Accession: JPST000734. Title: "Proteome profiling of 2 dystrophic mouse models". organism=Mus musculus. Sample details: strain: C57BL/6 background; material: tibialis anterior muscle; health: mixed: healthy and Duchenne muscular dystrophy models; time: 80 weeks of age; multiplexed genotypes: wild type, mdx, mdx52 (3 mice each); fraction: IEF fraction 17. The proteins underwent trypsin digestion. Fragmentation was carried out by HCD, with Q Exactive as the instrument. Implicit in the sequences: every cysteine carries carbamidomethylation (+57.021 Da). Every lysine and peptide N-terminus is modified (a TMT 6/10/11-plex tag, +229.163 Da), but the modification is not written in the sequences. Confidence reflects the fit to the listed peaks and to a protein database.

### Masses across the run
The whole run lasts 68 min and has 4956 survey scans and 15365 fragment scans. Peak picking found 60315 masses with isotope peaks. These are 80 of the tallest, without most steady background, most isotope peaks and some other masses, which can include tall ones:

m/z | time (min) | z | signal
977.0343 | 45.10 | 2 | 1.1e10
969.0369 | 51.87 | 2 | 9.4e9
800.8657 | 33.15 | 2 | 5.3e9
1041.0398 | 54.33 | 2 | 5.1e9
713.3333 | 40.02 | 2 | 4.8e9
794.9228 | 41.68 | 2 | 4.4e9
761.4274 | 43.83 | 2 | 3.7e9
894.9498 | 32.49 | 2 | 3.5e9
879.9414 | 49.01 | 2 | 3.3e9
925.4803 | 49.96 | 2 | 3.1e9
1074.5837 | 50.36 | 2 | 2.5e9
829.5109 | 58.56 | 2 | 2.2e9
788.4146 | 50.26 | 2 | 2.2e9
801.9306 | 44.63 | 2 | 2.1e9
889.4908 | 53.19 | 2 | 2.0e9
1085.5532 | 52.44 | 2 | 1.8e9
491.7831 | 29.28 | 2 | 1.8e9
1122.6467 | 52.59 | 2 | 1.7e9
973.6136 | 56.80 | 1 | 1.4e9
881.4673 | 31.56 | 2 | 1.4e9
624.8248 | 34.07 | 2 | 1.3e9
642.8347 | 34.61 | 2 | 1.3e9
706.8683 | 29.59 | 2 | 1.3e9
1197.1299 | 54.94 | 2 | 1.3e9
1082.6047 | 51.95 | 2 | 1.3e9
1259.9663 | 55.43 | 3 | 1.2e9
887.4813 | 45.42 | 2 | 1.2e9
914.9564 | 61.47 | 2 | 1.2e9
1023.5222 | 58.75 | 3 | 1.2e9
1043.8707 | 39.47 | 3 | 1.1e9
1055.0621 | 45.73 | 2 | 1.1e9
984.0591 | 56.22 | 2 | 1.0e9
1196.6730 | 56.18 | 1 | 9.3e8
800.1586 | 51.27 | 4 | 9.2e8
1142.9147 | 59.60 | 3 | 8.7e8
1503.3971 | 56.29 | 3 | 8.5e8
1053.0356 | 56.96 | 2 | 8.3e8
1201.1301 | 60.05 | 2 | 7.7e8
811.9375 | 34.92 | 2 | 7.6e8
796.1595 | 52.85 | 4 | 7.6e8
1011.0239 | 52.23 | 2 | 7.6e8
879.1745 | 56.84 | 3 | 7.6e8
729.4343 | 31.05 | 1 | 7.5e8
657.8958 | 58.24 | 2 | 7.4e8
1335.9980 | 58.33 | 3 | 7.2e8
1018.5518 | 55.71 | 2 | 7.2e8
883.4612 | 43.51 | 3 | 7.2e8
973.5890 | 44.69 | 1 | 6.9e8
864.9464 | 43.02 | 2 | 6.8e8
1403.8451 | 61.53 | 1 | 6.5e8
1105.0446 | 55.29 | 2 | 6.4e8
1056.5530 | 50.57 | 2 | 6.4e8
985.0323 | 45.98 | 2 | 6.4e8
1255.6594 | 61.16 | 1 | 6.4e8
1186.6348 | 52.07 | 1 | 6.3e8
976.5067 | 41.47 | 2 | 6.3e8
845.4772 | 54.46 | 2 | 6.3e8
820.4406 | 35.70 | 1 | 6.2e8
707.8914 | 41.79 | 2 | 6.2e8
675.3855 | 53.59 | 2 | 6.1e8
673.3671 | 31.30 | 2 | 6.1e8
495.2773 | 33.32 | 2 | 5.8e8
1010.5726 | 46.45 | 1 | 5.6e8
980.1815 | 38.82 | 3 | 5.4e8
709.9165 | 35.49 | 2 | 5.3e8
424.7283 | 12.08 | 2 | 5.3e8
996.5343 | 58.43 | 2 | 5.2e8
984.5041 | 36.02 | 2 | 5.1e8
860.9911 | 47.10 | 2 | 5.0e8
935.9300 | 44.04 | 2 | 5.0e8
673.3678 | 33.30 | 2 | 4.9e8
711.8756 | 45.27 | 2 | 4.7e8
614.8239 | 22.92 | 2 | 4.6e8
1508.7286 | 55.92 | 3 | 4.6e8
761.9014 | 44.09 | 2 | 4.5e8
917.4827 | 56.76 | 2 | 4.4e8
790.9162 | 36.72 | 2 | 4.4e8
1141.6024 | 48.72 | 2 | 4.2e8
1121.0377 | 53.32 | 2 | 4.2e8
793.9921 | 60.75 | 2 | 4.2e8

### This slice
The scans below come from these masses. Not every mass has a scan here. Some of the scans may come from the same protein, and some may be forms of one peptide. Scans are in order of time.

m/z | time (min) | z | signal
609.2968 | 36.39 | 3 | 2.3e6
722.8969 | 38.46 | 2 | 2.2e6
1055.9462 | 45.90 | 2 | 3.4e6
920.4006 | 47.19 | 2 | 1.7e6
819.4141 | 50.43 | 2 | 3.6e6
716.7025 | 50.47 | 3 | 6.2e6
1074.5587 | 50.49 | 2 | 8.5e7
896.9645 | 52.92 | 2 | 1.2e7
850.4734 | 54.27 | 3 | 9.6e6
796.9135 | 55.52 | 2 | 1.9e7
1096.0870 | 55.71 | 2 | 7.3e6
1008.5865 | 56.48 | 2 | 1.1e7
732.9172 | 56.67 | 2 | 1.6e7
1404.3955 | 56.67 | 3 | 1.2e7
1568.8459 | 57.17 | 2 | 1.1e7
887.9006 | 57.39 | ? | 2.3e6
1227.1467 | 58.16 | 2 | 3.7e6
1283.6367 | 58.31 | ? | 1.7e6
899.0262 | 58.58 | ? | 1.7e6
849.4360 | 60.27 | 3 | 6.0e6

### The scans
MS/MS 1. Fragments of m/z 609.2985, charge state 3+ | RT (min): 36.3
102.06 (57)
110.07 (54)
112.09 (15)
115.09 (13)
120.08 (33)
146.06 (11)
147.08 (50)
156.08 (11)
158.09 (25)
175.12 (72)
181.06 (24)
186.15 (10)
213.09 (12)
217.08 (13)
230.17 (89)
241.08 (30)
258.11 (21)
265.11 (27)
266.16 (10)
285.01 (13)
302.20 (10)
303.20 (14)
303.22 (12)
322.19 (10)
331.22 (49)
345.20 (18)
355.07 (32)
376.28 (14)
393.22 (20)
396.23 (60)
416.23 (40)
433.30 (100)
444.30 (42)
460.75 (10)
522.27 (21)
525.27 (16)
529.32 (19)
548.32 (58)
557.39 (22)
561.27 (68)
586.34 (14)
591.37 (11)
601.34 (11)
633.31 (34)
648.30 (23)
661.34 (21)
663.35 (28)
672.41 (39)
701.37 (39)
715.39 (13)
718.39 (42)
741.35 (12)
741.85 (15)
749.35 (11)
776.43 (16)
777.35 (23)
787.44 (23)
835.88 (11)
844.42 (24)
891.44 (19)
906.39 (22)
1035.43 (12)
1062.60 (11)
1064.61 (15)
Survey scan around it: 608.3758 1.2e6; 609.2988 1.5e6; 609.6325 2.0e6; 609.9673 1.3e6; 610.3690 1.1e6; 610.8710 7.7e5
Top hit: DTDSEEEIREAFR - confident
From: Calmodulin-1 (Calm1, P0DP26) (or a close relative)
What each peak is:
| m/z | ion |
|---|---|
| 230.17 | intact tag |
| 175.12 | y1 |
| 561.27 | b3 |
| 396.23 | y6^2 |
| 102.06 | Imm-E |
| 633.31 | y10^2 |
| 120.08 | Imm-F |
| 158.09 | y1-17 |
| 777.35 | b5 |
| 648.30 | b4 |
| 906.39 | b6 |
| 522.27 | y4 |
| 661.34 | y5-17 |
| 393.22 | y3 |
| 345.20 | b1 |
| 525.27 | y8^2 |
| 741.85 | y12^2 iso1 |
| 112.09 | Imm-R-17 |
| 741.35 | y12^2 |
| 1035.43 | b7 |
| 749.35 | a5 |
| 322.19 | y2 |
| 460.75 | y7^2 |

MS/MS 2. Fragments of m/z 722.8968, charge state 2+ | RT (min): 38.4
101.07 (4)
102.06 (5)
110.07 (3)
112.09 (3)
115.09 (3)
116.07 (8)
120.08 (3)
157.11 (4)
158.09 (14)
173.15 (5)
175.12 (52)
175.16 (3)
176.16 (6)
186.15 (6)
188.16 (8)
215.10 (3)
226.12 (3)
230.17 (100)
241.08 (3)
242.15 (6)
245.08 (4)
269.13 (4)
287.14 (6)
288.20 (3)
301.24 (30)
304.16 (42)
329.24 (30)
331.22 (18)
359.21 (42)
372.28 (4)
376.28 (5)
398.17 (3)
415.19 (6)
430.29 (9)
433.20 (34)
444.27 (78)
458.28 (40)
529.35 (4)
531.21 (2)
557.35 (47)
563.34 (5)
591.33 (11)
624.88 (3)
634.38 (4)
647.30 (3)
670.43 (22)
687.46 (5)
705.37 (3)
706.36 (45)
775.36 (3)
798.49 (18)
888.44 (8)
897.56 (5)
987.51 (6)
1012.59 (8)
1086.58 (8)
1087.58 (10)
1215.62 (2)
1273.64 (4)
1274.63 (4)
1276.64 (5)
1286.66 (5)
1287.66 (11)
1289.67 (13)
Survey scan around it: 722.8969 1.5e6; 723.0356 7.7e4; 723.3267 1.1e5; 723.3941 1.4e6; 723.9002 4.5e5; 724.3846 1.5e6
Top hit: EVVLQVDEER - confident
From: Myosin-14 (Myh14, Q6URW6)
What each peak is:
| m/z | ion |
|---|---|
| 230.17 | intact tag |
| 175.12 | y1 |
| 557.35 | b3 |
| 359.21 | b1 |
| 304.16 | y2 |
| 458.28 | b2 |
| 433.20 | y3 |
| 670.43 | b4 |
| 798.49 | b5 |
| 331.22 | a1 |
| 158.09 | y1-17 |
| 1087.58 | y9 iso1 |
| 430.29 | a2 |
| 1012.59 | b7 |
| 1086.58 | y9 |
| 888.44 | y7 |
| 987.51 | y8 |
| 287.14 | y2-17 |
| 242.15 | internal LQ |
| 415.19 | y3-18 |
| 897.56 | b6 |
| 102.06 | Imm-E |
| 529.35 | a3 |
| 245.08 | internal DE |
| 157.11 | y1-18 |
| 101.07 | Imm-Q |
| 112.09 | Imm-R-17 |
| 775.36 | y6 |
| 215.10 | internal VD |
| 647.30 | y5 |
| 531.21 | y4-17 |

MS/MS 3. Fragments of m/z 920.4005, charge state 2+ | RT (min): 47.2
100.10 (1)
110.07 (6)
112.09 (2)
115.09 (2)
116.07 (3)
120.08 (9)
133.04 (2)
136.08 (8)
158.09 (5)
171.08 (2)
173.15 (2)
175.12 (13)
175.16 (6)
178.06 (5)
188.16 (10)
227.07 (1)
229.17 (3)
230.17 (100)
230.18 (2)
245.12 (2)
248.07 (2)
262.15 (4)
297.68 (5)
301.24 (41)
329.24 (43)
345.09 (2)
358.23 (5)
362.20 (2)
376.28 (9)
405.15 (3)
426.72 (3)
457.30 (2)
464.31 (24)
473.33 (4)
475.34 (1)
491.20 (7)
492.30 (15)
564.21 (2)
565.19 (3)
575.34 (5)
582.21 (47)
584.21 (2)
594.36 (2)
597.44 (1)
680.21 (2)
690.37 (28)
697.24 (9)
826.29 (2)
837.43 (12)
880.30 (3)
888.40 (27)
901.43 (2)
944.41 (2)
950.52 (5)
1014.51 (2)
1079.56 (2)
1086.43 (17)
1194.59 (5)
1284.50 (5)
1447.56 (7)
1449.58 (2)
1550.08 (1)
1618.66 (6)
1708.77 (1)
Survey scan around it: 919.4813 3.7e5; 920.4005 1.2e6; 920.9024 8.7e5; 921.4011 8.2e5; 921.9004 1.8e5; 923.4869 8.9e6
Top hit: VYM[Oxidation]DFLEDCCSR - confident
From: Afamin (Afm, O89020)
What each peak is:
| m/z | ion |
|---|---|
| 230.17 | intact tag |
| 582.21 | y4 |
| 329.24 | b1 |
| 301.24 | a1 |
| 690.37 | b4-64 |
| 888.40 | p-64^2 |
| 464.31 | a2 |
| 1086.43 | y8 |
| 492.30 | b2 |
| 175.12 | y1 |
| 837.43 | b5-64 |
| 120.08 | Imm-F |
| 697.24 | y5 |
| 136.08 | Imm-Y |
| 1447.56 | y11-64 |
| 950.52 | b6-64 |
| 1194.59 | b8-64 |
| 1284.50 | y10-64 |
| 158.09 | y1-17 |
| 575.34 | b3-64 |
| 262.15 | y2 |
| 565.19 | y4-17 |
| 405.15 | y3-17 |
| 133.04 | Imm-C(cam) |
| 245.12 | y2-17 |
| 1079.56 | b7-64 |
| 248.07 | internal CS |
| 901.43 | b5 |
| 112.09 | Imm-R-17 |
| 1014.51 | b6 |
| 564.21 | y4-18 |
| 826.29 | y6 |
| 680.21 | y5-17 |

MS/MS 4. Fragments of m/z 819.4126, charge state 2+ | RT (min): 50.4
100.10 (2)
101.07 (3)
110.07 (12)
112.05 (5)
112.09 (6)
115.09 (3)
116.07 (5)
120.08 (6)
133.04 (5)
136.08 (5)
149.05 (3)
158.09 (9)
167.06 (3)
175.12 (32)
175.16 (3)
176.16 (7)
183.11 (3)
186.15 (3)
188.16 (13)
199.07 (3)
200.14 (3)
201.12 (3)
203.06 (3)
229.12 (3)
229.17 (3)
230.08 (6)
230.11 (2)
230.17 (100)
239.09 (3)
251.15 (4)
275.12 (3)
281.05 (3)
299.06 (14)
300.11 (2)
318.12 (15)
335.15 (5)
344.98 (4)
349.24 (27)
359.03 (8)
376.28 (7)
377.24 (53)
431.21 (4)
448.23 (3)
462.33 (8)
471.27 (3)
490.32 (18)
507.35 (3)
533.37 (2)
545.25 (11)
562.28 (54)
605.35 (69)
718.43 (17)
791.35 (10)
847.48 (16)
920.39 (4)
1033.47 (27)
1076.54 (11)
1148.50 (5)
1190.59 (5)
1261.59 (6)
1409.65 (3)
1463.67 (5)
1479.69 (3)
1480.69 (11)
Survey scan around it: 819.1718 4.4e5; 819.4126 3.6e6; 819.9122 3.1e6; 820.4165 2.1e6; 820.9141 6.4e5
Top hit: FIDLENDNLCR - confident
From: Procollagen C-endopeptidase enhancer 2 (Pcolce2, Q8R4W6)
What each peak is:
| m/z | ion |
|---|---|
| 230.17 | intact tag |
| 605.35 | b3 |
| 562.28 | y4 |
| 377.24 | b1 |
| 175.12 | y1 |
| 349.24 | a1 |
| 1033.47 | y8 |
| 490.32 | b2 |
| 718.43 | b4 |
| 847.48 | b5 |
| 318.12 | y2-17 |
| 1076.54 | b7 |
| 545.25 | y4-17 |
| 791.35 | y6 |
| 158.09 | y1-17 |
| 462.33 | a2 |
| 120.08 | Imm-F |
| 230.08 | internal ND |
| 1261.59 | y10 |
| 112.09 | Imm-R-17 |
| 335.15 | y2 |
| 133.04 | Imm-C(cam) |
| 1148.50 | y9 |
| 1190.59 | b8 |
| 920.39 | y7 |
| 431.21 | y3-17 |
| 448.23 | y3 |
| 201.12 | internal ID-28 |
| 229.12 | internal ID |

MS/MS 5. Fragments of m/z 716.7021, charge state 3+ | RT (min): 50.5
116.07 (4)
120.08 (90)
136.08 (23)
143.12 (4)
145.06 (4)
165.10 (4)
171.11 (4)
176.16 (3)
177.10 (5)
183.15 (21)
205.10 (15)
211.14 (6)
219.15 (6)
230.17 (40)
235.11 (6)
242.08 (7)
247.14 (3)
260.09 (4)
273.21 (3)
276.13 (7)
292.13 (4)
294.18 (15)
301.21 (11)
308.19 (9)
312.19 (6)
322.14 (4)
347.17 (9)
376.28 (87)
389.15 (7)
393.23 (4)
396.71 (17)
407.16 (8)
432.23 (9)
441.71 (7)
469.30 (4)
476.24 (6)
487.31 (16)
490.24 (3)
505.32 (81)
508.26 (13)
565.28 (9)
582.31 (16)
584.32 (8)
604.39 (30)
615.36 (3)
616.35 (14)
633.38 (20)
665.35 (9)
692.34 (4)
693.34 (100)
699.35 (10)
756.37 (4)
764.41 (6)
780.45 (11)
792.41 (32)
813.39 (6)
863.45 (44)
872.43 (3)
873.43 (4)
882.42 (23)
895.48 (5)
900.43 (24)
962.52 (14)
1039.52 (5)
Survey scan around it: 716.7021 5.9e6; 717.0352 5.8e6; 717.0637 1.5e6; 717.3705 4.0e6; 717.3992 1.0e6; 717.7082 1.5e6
Top hit: YDGQVAVFGSDFQEK - fairly confident
From: Ubiquitin-like modifier-activating enzyme 1 (Uba1, Q02053)
What each peak is:
| m/z | ion |
|---|---|
| 693.34 | b4 |
| 120.08 | Imm-F |
| 376.28 | y1 |
| 505.32 | y2 |
| 863.45 | b6 |
| 230.17 | intact tag |
| 792.41 | b5 |
| 136.08 | Imm-Y |
| 633.38 | y3 |
| 487.31 | y2-18 |
| 205.10 | internal FG |
| 616.35 | y3-17 |
| 962.52 | b7 |
| 508.26 | b2 |
| 780.45 | y4 |
| 665.35 | a4 |
| 565.28 | b3 |
| 308.19 | y3-18^2 |
| 407.16 | internal FGSD |
| 242.08 | internal GSD-18 |
| 276.13 | internal FQ |
| 219.15 | internal VF-28 |
| 764.41 | a5 |
| 177.10 | internal FG-28 |
| 1039.52 | y7 |
| 895.48 | y5 |
| 143.12 | internal VA-28 |
| 171.11 | internal VA |
| 292.13 | internal FGS |
| 260.09 | internal GSD |
| 145.06 | internal GS |
| 393.23 | b1 |
| 247.14 | internal VF |
| 615.36 | y3-18 |
Probable co-eluting peptide: APADDGGSPITGYLVEK (3+, m/z 716.73): b3 469.30, b4 584.32, y3 604.39, b5 699.35, b6 756.37, b7 813.39, b8 900.43

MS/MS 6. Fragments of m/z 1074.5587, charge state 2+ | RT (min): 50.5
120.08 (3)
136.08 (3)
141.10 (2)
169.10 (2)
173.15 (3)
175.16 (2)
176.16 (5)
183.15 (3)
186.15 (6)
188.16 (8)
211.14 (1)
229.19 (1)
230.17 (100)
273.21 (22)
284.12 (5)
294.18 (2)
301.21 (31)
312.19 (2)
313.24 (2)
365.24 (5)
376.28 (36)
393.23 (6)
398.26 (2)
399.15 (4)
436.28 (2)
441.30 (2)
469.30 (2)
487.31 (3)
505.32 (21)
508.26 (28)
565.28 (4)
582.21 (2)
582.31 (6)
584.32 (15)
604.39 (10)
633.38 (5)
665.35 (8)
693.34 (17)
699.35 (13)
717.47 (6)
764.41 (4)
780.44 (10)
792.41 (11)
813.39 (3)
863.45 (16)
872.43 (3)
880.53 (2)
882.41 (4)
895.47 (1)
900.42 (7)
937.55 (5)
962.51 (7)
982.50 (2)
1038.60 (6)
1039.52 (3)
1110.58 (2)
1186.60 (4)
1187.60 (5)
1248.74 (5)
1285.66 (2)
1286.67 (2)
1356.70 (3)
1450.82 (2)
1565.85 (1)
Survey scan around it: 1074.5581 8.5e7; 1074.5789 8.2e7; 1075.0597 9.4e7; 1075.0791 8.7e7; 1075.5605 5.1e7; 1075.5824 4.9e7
The same neutral mass as scan 5, at another charge and at about the same time. Shared peaks include scan 5's b6, b7, y1, y2, y3, y4, y5 and y7.
Top hit: YDGQVAVFGSDFQEK - confident
From: Ubiquitin-like modifier-activating enzyme 1 (Uba1, Q02053)
What each peak is:
| m/z | ion |
|---|---|
| 230.17 | intact tag |
| 376.28 | y1 |
| 508.26 | b2 |
| 505.32 | y2 |
| 693.34 | b4 |
| 863.45 | b6 |
| 792.41 | b5 |
| 780.44 | y4 |
| 665.35 | a4 |
| 962.51 | b7 |
| 393.23 | b1 |
| 365.24 | a1 |
| 1187.60 | y8 iso1 |
| 633.38 | y3 |
| 565.28 | b3 |
| 764.41 | a5 |
| 1186.60 | y8 |
| 1039.52 | y7 |
| 487.31 | y2-18 |
| 136.08 | Imm-Y |
| 1356.70 | y10 |
| 120.08 | Imm-F |
| 1286.67 | y9 iso1 |
| 1285.66 | y9 |
| 982.50 | y6 |
| 895.47 | y5 |
Probable co-eluting peptide: APADDGGSPITGYLVEK (2+, m/z 1074.58): b2 398.26, b3 469.30, b4 584.32, y3 604.39, b5 699.35, y4 717.47, b7 813.39, y5 880.53, b8 900.42, y6 937.55, y7 1038.60, y9 1248.74

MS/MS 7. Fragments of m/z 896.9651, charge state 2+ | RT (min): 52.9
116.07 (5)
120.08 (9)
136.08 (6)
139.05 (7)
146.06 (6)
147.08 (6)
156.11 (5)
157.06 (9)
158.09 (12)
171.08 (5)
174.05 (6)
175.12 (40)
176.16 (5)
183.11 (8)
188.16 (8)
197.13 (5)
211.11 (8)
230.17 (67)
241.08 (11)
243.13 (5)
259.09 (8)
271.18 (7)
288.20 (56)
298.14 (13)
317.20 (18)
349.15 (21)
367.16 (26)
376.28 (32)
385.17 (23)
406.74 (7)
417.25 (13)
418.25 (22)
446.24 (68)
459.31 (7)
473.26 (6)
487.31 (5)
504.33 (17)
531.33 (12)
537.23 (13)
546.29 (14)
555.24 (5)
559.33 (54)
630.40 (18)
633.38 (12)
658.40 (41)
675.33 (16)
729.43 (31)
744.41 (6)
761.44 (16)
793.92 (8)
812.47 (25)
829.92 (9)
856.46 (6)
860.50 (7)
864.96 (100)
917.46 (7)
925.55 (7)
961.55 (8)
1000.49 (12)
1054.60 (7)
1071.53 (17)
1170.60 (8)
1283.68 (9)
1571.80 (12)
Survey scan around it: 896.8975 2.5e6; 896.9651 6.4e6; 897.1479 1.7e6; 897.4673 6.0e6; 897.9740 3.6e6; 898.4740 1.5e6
Top hit: SELVAM[Oxidation]LEEEELR - confident
From: ADP-ribosylation factor-like protein 1 (Arl1, P61211)
What each peak is:
| m/z | ion |
|---|---|
| 864.96 | p-64^2 |
| 446.24 | b2 |
| 230.17 | intact tag |
| 288.20 | y2 |
| 559.33 | b3 |
| 658.40 | b4 |
| 175.12 | y1 |
| 729.43 | b5 |
| 812.47 | b6-64 |
| 418.25 | a2 |
| 630.40 | a4 |
| 317.20 | b1 |
| 1071.53 | y9-64 |
| 675.33 | y5 |
| 546.29 | y4 |
| 417.25 | y3 |
| 158.09 | y1-17 |
| 531.33 | a3 |
| 1000.49 | y8-64 |
| 1283.68 | y11-64 |
| 1170.60 | y10-64 |
| 271.18 | y2-17 |
| 1054.60 | b8-64 |
| 917.46 | y7 |

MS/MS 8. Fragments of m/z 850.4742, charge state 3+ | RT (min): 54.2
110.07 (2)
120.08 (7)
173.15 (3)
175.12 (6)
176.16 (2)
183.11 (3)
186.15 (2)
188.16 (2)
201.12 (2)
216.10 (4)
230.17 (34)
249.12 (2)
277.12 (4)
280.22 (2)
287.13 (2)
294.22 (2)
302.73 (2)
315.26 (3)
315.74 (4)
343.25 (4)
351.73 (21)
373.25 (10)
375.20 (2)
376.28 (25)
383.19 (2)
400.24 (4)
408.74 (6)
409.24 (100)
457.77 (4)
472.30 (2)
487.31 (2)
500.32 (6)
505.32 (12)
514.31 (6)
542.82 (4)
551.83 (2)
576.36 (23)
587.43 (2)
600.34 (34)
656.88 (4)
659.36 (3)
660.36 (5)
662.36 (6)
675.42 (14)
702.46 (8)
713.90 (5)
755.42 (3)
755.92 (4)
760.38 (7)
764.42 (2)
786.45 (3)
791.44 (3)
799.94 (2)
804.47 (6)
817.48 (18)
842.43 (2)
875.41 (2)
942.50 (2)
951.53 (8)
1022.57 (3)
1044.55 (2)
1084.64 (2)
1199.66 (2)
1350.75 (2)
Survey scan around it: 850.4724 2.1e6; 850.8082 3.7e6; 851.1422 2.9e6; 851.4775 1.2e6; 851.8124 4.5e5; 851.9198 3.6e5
Top hit: KDDPIGN[Deamidated]LNTAFEVAEK - confident
From: Alpha-actinin-3 (Actn3, O88990)
What each peak is:
| m/z | ion |
|---|---|
| 409.24 | b3^2 |
| 600.34 | b7^2 |
| 230.17 | intact tag |
| 376.28 | y1 |
| 576.36 | y3 |
| 351.73 | b2^2 |
| 817.48 | b3 |
| 675.42 | y4 |
| 505.32 | y2 |
| 951.53 | y6 |
| 702.46 | b2 |
| 120.08 | Imm-F |
| 804.47 | y5 |
| 514.31 | b5^2 |
| 713.90 | b9^2 |
| 542.82 | b6^2 |
| 457.77 | b4^2 |
| 400.24 | b3-18^2 |
| 755.92 | b10-18^2 iso1 |
| 216.10 | internal NT |
| 656.88 | b8^2 |
| 277.12 | internal FE |
| 755.42 | b10-18^2 |
| 786.45 | y5-18 |
| 1022.57 | y7 |
| 799.94 | b11^2 |
| 587.43 | b1 |
| 294.22 | b1^2 |
| 1350.75 | y10 |
| 287.13 | internal NTA |
| 249.12 | internal FE-28 |
| 487.31 | y2-18 |
| 1084.64 | b6 |
| 383.19 | internal DPIG |
| 764.42 | b10^2 |
| 1199.66 | b7 |

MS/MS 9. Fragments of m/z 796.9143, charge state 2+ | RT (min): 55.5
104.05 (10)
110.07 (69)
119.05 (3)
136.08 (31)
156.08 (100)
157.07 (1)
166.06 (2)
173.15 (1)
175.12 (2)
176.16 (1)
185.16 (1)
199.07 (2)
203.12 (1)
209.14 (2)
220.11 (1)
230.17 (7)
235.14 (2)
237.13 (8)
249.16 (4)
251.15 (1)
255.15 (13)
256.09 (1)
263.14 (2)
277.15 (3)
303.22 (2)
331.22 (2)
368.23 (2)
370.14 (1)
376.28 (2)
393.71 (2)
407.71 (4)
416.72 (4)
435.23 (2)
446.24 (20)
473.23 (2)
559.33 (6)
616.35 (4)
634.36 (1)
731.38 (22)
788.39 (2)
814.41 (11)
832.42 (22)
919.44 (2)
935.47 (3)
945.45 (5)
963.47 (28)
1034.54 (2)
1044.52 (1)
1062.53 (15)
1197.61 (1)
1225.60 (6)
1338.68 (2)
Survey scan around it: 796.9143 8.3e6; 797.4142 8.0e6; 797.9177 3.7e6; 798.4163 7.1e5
Top hit: TDIGDTMVYLVH - confident
From: Leucine--tRNA ligase, cytoplasmic (Lars1, Q8BMJ2)
What each peak is:
| m/z | ion |
|---|---|
| 156.08 | y1 |
| 110.07 | Imm-H |
| 136.08 | Imm-Y |
| 963.47 | b7 |
| 731.38 | b5 |
| 832.42 | b6 |
| 446.24 | b2 |
| 1062.53 | b8 |
| 255.15 | y2 |
| 814.41 | b6-18 |
| 104.05 | Imm-M |
| 237.13 | y2-18 |
| 230.17 | intact tag |
| 559.33 | b3 |
| 1225.60 | b9 |
| 945.45 | b7-18 |
| 616.35 | b4 |
| 249.16 | internal YL-28 |
| 935.47 | a7 |
| 277.15 | internal YL |
| 331.22 | b1 |
| 1034.54 | a8 |
| 1338.68 | b10 |
| 303.22 | a1 |
| 235.14 | internal VY-28 |
| 263.14 | internal VY |
| 368.23 | y3 |
| 1197.61 | a9 |
| 1044.52 | b8-18 |

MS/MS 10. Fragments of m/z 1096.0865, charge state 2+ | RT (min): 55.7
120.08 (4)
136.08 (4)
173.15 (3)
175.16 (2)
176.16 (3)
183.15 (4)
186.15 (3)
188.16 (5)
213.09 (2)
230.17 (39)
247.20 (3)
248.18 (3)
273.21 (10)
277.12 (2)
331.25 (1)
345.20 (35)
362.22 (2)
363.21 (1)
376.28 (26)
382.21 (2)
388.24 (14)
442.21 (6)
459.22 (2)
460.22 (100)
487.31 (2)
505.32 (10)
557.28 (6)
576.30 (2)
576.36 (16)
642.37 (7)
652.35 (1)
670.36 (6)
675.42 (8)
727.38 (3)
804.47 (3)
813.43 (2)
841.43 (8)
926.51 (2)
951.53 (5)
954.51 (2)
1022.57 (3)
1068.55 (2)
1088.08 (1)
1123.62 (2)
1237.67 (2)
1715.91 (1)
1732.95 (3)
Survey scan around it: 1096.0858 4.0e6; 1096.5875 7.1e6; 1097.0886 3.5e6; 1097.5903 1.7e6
Against scan 8, the neutral mass is about 358.24 Da lighter. The peaks in common include that scan's y1, y2, y3, y4, y5, y6 and y7. Shifted by that mass: that scan's b7 to 841.43 (b6 here).
Top hit: DDPIGNLNTAFEVAEK - confident
From: Alpha-actinin-3 (Actn3, O88990)
What each peak is:
| m/z | ion |
|---|---|
| 460.22 | b2 |
| 230.17 | intact tag |
| 345.20 | b1 |
| 376.28 | y1 |
| 576.36 | y3 |
| 505.32 | y2 |
| 841.43 | b6 |
| 675.42 | y4 |
| 642.37 | a4 |
| 670.36 | b4 |
| 442.21 | b2-18 |
| 557.28 | b3 |
| 951.53 | y6 |
| 120.08 | Imm-F |
| 1022.57 | y7 |
| 727.38 | b5 |
| 804.47 | y5 |
| 954.51 | b7 |
| 1123.62 | y8 |
| 277.12 | internal FE |
| 926.51 | a7 |
| 487.31 | y2-18 |
| 1068.55 | b8 |
| 813.43 | a6 |
| 1237.67 | y9 |
| 213.09 | internal DP |
| 382.21 | internal PIGN |
| 652.35 | b4-18 |

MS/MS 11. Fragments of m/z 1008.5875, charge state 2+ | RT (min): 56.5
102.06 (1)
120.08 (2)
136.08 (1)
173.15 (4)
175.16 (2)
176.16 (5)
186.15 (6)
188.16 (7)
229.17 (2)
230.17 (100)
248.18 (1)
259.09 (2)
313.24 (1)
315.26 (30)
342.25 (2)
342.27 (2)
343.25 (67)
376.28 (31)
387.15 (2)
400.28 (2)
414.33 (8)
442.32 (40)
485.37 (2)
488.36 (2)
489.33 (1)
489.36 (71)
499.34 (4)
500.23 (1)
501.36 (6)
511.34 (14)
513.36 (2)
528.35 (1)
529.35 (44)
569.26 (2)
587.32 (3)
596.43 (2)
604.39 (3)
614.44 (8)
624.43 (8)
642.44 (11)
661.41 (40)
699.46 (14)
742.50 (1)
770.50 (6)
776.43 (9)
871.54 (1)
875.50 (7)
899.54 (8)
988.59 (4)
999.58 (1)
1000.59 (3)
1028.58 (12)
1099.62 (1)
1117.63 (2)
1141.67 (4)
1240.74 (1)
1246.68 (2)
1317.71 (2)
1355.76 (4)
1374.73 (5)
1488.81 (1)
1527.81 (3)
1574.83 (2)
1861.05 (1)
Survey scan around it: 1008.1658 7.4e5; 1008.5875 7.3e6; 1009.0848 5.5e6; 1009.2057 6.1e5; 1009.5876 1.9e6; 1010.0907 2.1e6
Top hit: LVSIGAEEIVDGN[Deamidated]LK - confident
From: Alpha-actinin-3 (Actn3, O88990)
What each peak is:
| m/z | ion |
|---|---|
| 230.17 | intact tag |
| 489.36 | y2 |
| 343.25 | b1 |
| 529.35 | b3 |
| 661.41 | y4 |
| 442.32 | b2 |
| 376.28 | y1 |
| 315.26 | a1 |
| 511.34 | b3-18 |
| 699.46 | b5 |
| 1028.58 | b8 |
| 642.44 | b4 |
| 776.43 | y5 |
| 414.33 | a2 |
| 614.44 | a4 |
| 899.54 | b7 |
| 624.43 | b4-18 |
| 875.50 | y6 |
| 770.50 | b6 |
| 501.36 | a3 |
| 1374.73 | y11 |
| 1355.76 | b11 |
| 988.59 | y7 |
| 1141.67 | b9 |
| 604.39 | y3 |
| 1527.81 | b13 |
| 1000.59 | a8 |
| 259.09 | internal EE |
| 387.15 | internal GAEE |
| 1117.63 | y8 |
| 1574.83 | y13 |
| 1246.68 | y9 |
| 1317.71 | y10 |
| 871.54 | a7 |
| 1240.74 | b10 |
| 999.58 | p-18^2 |
| 742.50 | a6 |
| 102.06 | Imm-E |
| 1099.62 | y8-18 |

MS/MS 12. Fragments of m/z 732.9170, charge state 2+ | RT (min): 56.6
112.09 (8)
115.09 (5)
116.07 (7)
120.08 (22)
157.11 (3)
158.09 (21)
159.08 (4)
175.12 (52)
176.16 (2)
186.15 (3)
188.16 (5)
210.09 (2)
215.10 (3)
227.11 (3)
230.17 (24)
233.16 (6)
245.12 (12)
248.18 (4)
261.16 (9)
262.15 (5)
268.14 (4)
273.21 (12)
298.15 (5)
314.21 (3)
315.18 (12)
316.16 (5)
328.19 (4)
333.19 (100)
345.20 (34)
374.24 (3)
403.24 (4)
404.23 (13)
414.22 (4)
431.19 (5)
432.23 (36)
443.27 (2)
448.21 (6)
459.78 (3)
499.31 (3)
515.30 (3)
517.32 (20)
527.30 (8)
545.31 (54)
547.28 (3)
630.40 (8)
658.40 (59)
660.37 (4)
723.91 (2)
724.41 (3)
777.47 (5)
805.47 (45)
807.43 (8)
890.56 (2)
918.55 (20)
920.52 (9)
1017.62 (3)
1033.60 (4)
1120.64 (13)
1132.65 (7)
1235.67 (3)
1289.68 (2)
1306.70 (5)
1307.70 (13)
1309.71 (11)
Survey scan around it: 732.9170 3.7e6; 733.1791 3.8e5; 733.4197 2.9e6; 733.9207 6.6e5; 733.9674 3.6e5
Top hit: DSLIFLVDASR - confident
From: X-ray repair cross-complementing protein 6 (Xrcc6, P23475)
What each peak is:
| m/z | ion |
|---|---|
| 333.19 | y3 |
| 658.40 | b4 |
| 545.31 | b3 |
| 175.12 | y1 |
| 805.47 | b5 |
| 432.23 | b2 |
| 345.20 | b1 |
| 230.17 | intact tag |
| 120.08 | Imm-F |
| 158.09 | y1-17 |
| 517.32 | a3 |
| 918.55 | b6 |
| 404.23 | a2 |
| 1120.64 | y10 |
| 315.18 | y3-18 |
| 245.12 | y2-17 |
| 920.52 | y8 |
| 261.16 | internal IF |
| 630.40 | a4 |
| 112.09 | Imm-R-17 |
| 527.30 | b3-18 |
| 1132.65 | b8 |
| 233.16 | internal IF-28 |
| 448.21 | y4 |
| 316.16 | y3-17 |
| 431.19 | y4-17 |
| 777.47 | a5 |
| 262.15 | y2 |
| 660.37 | y6 |
| 1033.60 | y9 |
| 159.08 | internal AS |
| 414.22 | b2-18 |
| 328.19 | internal LVD |
| 374.24 | internal LIF |
| 547.28 | y5 |
| 215.10 | internal VD |
| 1017.62 | b7 |
| 724.41 | p-18^2 iso1 |
| 157.11 | y1-18 |
| 314.21 | internal SLI |
| 723.91 | p-18^2 |
| 890.56 | a6 |

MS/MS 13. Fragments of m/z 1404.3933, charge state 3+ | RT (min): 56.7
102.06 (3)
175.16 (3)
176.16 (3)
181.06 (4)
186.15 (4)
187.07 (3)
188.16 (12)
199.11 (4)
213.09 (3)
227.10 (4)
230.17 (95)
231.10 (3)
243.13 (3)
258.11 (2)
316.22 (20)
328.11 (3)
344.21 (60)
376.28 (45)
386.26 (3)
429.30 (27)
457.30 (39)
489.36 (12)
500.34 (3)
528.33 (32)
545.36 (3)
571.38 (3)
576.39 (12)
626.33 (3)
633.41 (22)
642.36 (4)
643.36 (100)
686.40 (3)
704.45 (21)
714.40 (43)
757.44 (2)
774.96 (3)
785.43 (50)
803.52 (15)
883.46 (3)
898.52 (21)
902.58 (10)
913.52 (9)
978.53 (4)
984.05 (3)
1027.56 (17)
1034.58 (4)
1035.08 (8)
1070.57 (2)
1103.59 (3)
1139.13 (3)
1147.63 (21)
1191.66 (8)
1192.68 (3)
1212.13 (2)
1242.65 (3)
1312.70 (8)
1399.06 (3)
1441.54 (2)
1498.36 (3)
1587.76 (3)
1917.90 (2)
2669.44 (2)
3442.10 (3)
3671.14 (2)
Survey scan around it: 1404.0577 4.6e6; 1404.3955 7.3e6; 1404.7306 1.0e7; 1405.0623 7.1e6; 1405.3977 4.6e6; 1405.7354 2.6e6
Top hit: NLADAAIETNTEDSLEPELENYKCEVVAGSLK at M+1 - confident
From: von Willebrand factor A domain-containing protein 8 (Vwa8, Q8CC88)
What each peak is:
| m/z | ion |
|---|---|
| 643.36 | b4 |
| 230.17 | intact tag |
| 344.21 | b1 |
| 785.43 | b6 |
| 376.28 | y1 |
| 714.40 | b5 |
| 457.30 | b2 |
| 528.33 | b3 |
| 429.30 | a2 |
| 633.41 | y4 |
| 704.45 | y5 |
| 1147.63 | y16^2 |
| 898.52 | b7 |
| 316.22 | a1 |
| 1027.56 | b8 |
| 803.52 | y6 |
| 576.39 | y3 |
| 489.36 | y2 |
| 902.58 | y7 |
| 913.52 | y12^2 |
| 1035.08 | y14^2 iso1 |
| 1191.66 | y9 |
| 227.10 | internal EP |
| 199.11 | internal EP-28 |
| 1034.58 | y14^2 |
| 187.07 | internal AD |
| 1242.65 | b10 |
| 686.40 | a5 |
| 774.96 | y10^2 |
| 500.34 | a3 |
| 626.33 | b4-17 |
| 243.13 | internal IE |
| 1587.76 | b13 |
| 213.09 | internal ET-18 |
| 102.06 | Imm-E |
| 231.10 | internal ET |
| 258.11 | internal ADA |
| 757.44 | a6 |

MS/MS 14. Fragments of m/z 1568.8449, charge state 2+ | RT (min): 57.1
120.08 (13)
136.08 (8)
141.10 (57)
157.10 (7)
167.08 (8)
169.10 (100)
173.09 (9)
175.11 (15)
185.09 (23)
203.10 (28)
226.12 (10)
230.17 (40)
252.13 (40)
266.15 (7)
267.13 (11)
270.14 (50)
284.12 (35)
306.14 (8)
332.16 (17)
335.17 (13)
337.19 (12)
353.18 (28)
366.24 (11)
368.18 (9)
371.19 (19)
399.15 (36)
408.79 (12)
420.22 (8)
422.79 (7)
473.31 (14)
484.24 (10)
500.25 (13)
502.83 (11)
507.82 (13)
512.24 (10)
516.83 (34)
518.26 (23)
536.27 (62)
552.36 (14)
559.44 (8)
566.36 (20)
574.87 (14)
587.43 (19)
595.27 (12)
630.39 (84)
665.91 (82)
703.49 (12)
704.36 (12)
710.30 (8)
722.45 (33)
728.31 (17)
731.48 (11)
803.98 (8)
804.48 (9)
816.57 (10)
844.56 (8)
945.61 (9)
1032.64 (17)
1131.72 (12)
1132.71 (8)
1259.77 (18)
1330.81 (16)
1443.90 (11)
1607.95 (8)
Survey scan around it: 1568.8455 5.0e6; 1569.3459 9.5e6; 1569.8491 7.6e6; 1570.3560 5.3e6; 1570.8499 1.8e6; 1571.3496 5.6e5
Top hit: KGSITSVQAIYVPADDLTDPAPATTF - confident
From: ATP synthase F(1) complex catalytic subunit beta, mitochondrial (Atp5f1b, P56480)
What each peak is:
| m/z | ion |
|---|---|
| 536.27 | y5 |
| 270.14 | internal PAT |
| 252.13 | internal PAT-18 |
| 230.17 | intact tag |
| 399.15 | internal PADD |
| 284.12 | internal PAD |
| 518.26 | y5-18 |
| 371.19 | internal PATT |
| 587.43 | b1 |
| 1259.77 | b8 |
| 1032.64 | b6 |
| 1330.81 | b9 |
| 120.08 | Imm-F |
| 704.36 | y7 |
| 337.19 | internal PAPA |
| 703.49 | a3 |
| 1131.72 | b7 |
| 731.48 | b3 |
| 267.13 | y2 |
| 1443.90 | b10 |
| 512.24 | internal PADDL |
| 816.57 | a4 |
| 945.61 | b5 |
| 368.18 | y3 |
| 559.44 | a1 |
| 136.08 | Imm-Y |
| 844.56 | b4 |
| 266.15 | internal PAP |

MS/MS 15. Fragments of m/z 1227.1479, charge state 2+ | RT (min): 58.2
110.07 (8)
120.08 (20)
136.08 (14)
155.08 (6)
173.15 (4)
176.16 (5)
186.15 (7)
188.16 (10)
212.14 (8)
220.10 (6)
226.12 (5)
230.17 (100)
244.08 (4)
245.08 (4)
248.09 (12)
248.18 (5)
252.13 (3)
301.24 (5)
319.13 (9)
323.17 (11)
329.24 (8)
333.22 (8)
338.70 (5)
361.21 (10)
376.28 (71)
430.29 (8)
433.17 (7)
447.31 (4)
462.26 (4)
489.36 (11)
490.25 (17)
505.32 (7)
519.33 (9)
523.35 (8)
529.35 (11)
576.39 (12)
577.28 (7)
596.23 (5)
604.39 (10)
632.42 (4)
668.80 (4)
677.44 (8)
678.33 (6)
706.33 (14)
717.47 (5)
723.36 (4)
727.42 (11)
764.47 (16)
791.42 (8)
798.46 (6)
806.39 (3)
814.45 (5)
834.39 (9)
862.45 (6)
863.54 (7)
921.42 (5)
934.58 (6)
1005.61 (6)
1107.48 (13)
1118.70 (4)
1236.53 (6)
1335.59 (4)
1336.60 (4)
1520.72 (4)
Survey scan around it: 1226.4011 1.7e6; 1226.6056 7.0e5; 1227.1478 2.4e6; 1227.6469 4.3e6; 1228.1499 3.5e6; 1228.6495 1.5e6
Top hit: MESEQSADEVLAAVSTSLK - confident
From: Ectonucleoside triphosphate diphosphohydrolase 1 (Entpd1, P55772)
What each peak is:
| m/z | ion |
|---|---|
| 230.17 | intact tag |
| 376.28 | y1 |
| 490.25 | b2 |
| 764.47 | y5 |
| 706.33 | b4 |
| 1107.48 | b8 |
| 576.39 | y3 |
| 489.36 | y2 |
| 361.21 | b1 |
| 834.39 | b5 |
| 677.44 | y4 |
| 333.22 | a1 |
| 863.54 | y6 |
| 577.28 | b3 |
| 934.58 | y7 |
| 1236.53 | b9 |
| 678.33 | a4 |
| 1005.61 | y8 |
| 921.42 | b6 |
| 1336.60 | b10 iso1 |
| 462.26 | a2 |
| 1335.59 | b10 |
| 1118.70 | y9 |
| 806.39 | a5 |

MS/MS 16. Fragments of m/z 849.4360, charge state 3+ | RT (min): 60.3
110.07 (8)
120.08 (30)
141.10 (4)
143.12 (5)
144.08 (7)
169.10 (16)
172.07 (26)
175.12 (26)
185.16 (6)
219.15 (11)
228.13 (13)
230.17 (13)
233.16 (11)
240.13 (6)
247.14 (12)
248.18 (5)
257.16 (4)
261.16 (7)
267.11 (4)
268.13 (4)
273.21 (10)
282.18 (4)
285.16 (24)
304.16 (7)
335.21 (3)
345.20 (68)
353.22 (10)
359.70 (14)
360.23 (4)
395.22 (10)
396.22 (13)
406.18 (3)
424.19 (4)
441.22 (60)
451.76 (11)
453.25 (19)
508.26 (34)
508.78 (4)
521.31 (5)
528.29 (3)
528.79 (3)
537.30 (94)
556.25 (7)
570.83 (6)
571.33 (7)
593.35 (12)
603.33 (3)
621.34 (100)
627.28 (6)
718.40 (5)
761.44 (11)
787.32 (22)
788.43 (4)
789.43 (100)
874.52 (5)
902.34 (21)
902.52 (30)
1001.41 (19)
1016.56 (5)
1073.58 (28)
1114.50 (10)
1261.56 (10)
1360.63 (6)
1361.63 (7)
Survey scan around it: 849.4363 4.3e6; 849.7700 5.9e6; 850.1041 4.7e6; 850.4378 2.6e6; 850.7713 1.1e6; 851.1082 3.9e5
Top hit: N[Deamidated]YLPAINGIVFLVDCADHER - confident
From: Small COPII coat GTPase SAR1B (Sar1b, Q9CQC9)
What each peak is:
| m/z | ion |
|---|---|
| 789.43 | b5 |
| 621.34 | b3 |
| 345.20 | b1 |
| 441.22 | y3 |
| 508.26 | b2 |
| 902.52 | b6 |
| 120.08 | Imm-F |
| 1073.58 | b8 |
| 175.12 | y1 |
| 172.07 | internal NG |
| 285.16 | internal ING |
| 787.32 | y6 |
| 902.34 | y7 |
| 453.25 | internal PAING |
| 1001.41 | y8 |
| 169.10 | internal PA |
| 230.17 | intact tag |
| 396.22 | internal PAIN |
| 228.13 | internal IN |
| 593.35 | a3 |
| 247.14 | internal VF |
| 761.44 | a5 |
| 233.16 | internal FL-28 |
| 219.15 | internal VF-28 |
| 1261.56 | y10 |
| 1114.50 | y9 |
| 110.07 | Imm-H |
| 261.16 | internal FL |
| 144.08 | internal NG-28 |
| 556.25 | y4 |
| 1361.63 | y11 iso1 |
| 304.16 | y2 |
| 1360.63 | y11 |
| 627.28 | y5 |
| 718.40 | b4 |
| 1016.56 | b7 |
| 874.52 | a6 |
| 141.10 | internal PA-28 |
| 267.11 | internal HE |
| 282.18 | internal LPA |
| 360.23 | internal IVF |
| 424.19 | y3-17 |
| 603.33 | b3-18 |

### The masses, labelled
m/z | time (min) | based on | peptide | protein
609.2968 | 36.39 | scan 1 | DTDSEEEIREAFR | Calm1 (or a close relative)
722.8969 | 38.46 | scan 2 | EVVLQVDEER | Myh14
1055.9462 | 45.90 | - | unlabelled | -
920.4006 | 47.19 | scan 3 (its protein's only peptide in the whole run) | VYM[Oxidation]DFLEDCCSR | Afm (rests on one peptide)
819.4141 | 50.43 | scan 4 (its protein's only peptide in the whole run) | FIDLENDNLCR | Pcolce2 (rests on one peptide)
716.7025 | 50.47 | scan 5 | YDGQVAVFGSDFQEK | Uba1
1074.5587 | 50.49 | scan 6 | YDGQVAVFGSDFQEK | Uba1
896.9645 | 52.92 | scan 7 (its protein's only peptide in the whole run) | SELVAM[Oxidation]LEEEELR | Arl1 (rests on one peptide)
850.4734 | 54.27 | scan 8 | KDDPIGN[Deamidated]LNTAFEVAEK | Actn3
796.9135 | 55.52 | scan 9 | TDIGDTMVYLVH | Lars1
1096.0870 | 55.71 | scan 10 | DDPIGNLNTAFEVAEK | Actn3
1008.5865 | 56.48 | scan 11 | LVSIGAEEIVDGN[Deamidated]LK | Actn3
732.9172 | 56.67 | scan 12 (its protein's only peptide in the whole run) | DSLIFLVDASR | Xrcc6 (rests on one peptide)
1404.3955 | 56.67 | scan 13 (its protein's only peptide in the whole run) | NLADAAIETNTEDSLEPELENYKCEVVAGSLK at M+1 | Vwa8 (rests on one peptide)
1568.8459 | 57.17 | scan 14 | KGSITSVQAIYVPADDLTDPAPATTF | Atp5f1b
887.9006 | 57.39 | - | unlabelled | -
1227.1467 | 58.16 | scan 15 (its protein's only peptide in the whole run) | MESEQSADEVLAAVSTSLK | Entpd1 (rests on one peptide)
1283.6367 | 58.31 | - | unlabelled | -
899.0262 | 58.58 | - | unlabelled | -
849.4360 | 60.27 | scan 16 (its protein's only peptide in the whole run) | N[Deamidated]YLPAINGIVFLVDCADHER | Sar1b (rests on one peptide)

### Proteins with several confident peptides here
- Scans 8, 10 and 11: 3 peptides of Alpha-actinin-3 (Actn3, O88990). These scans cover residues 120-134 and 211-227 of its 900 residues.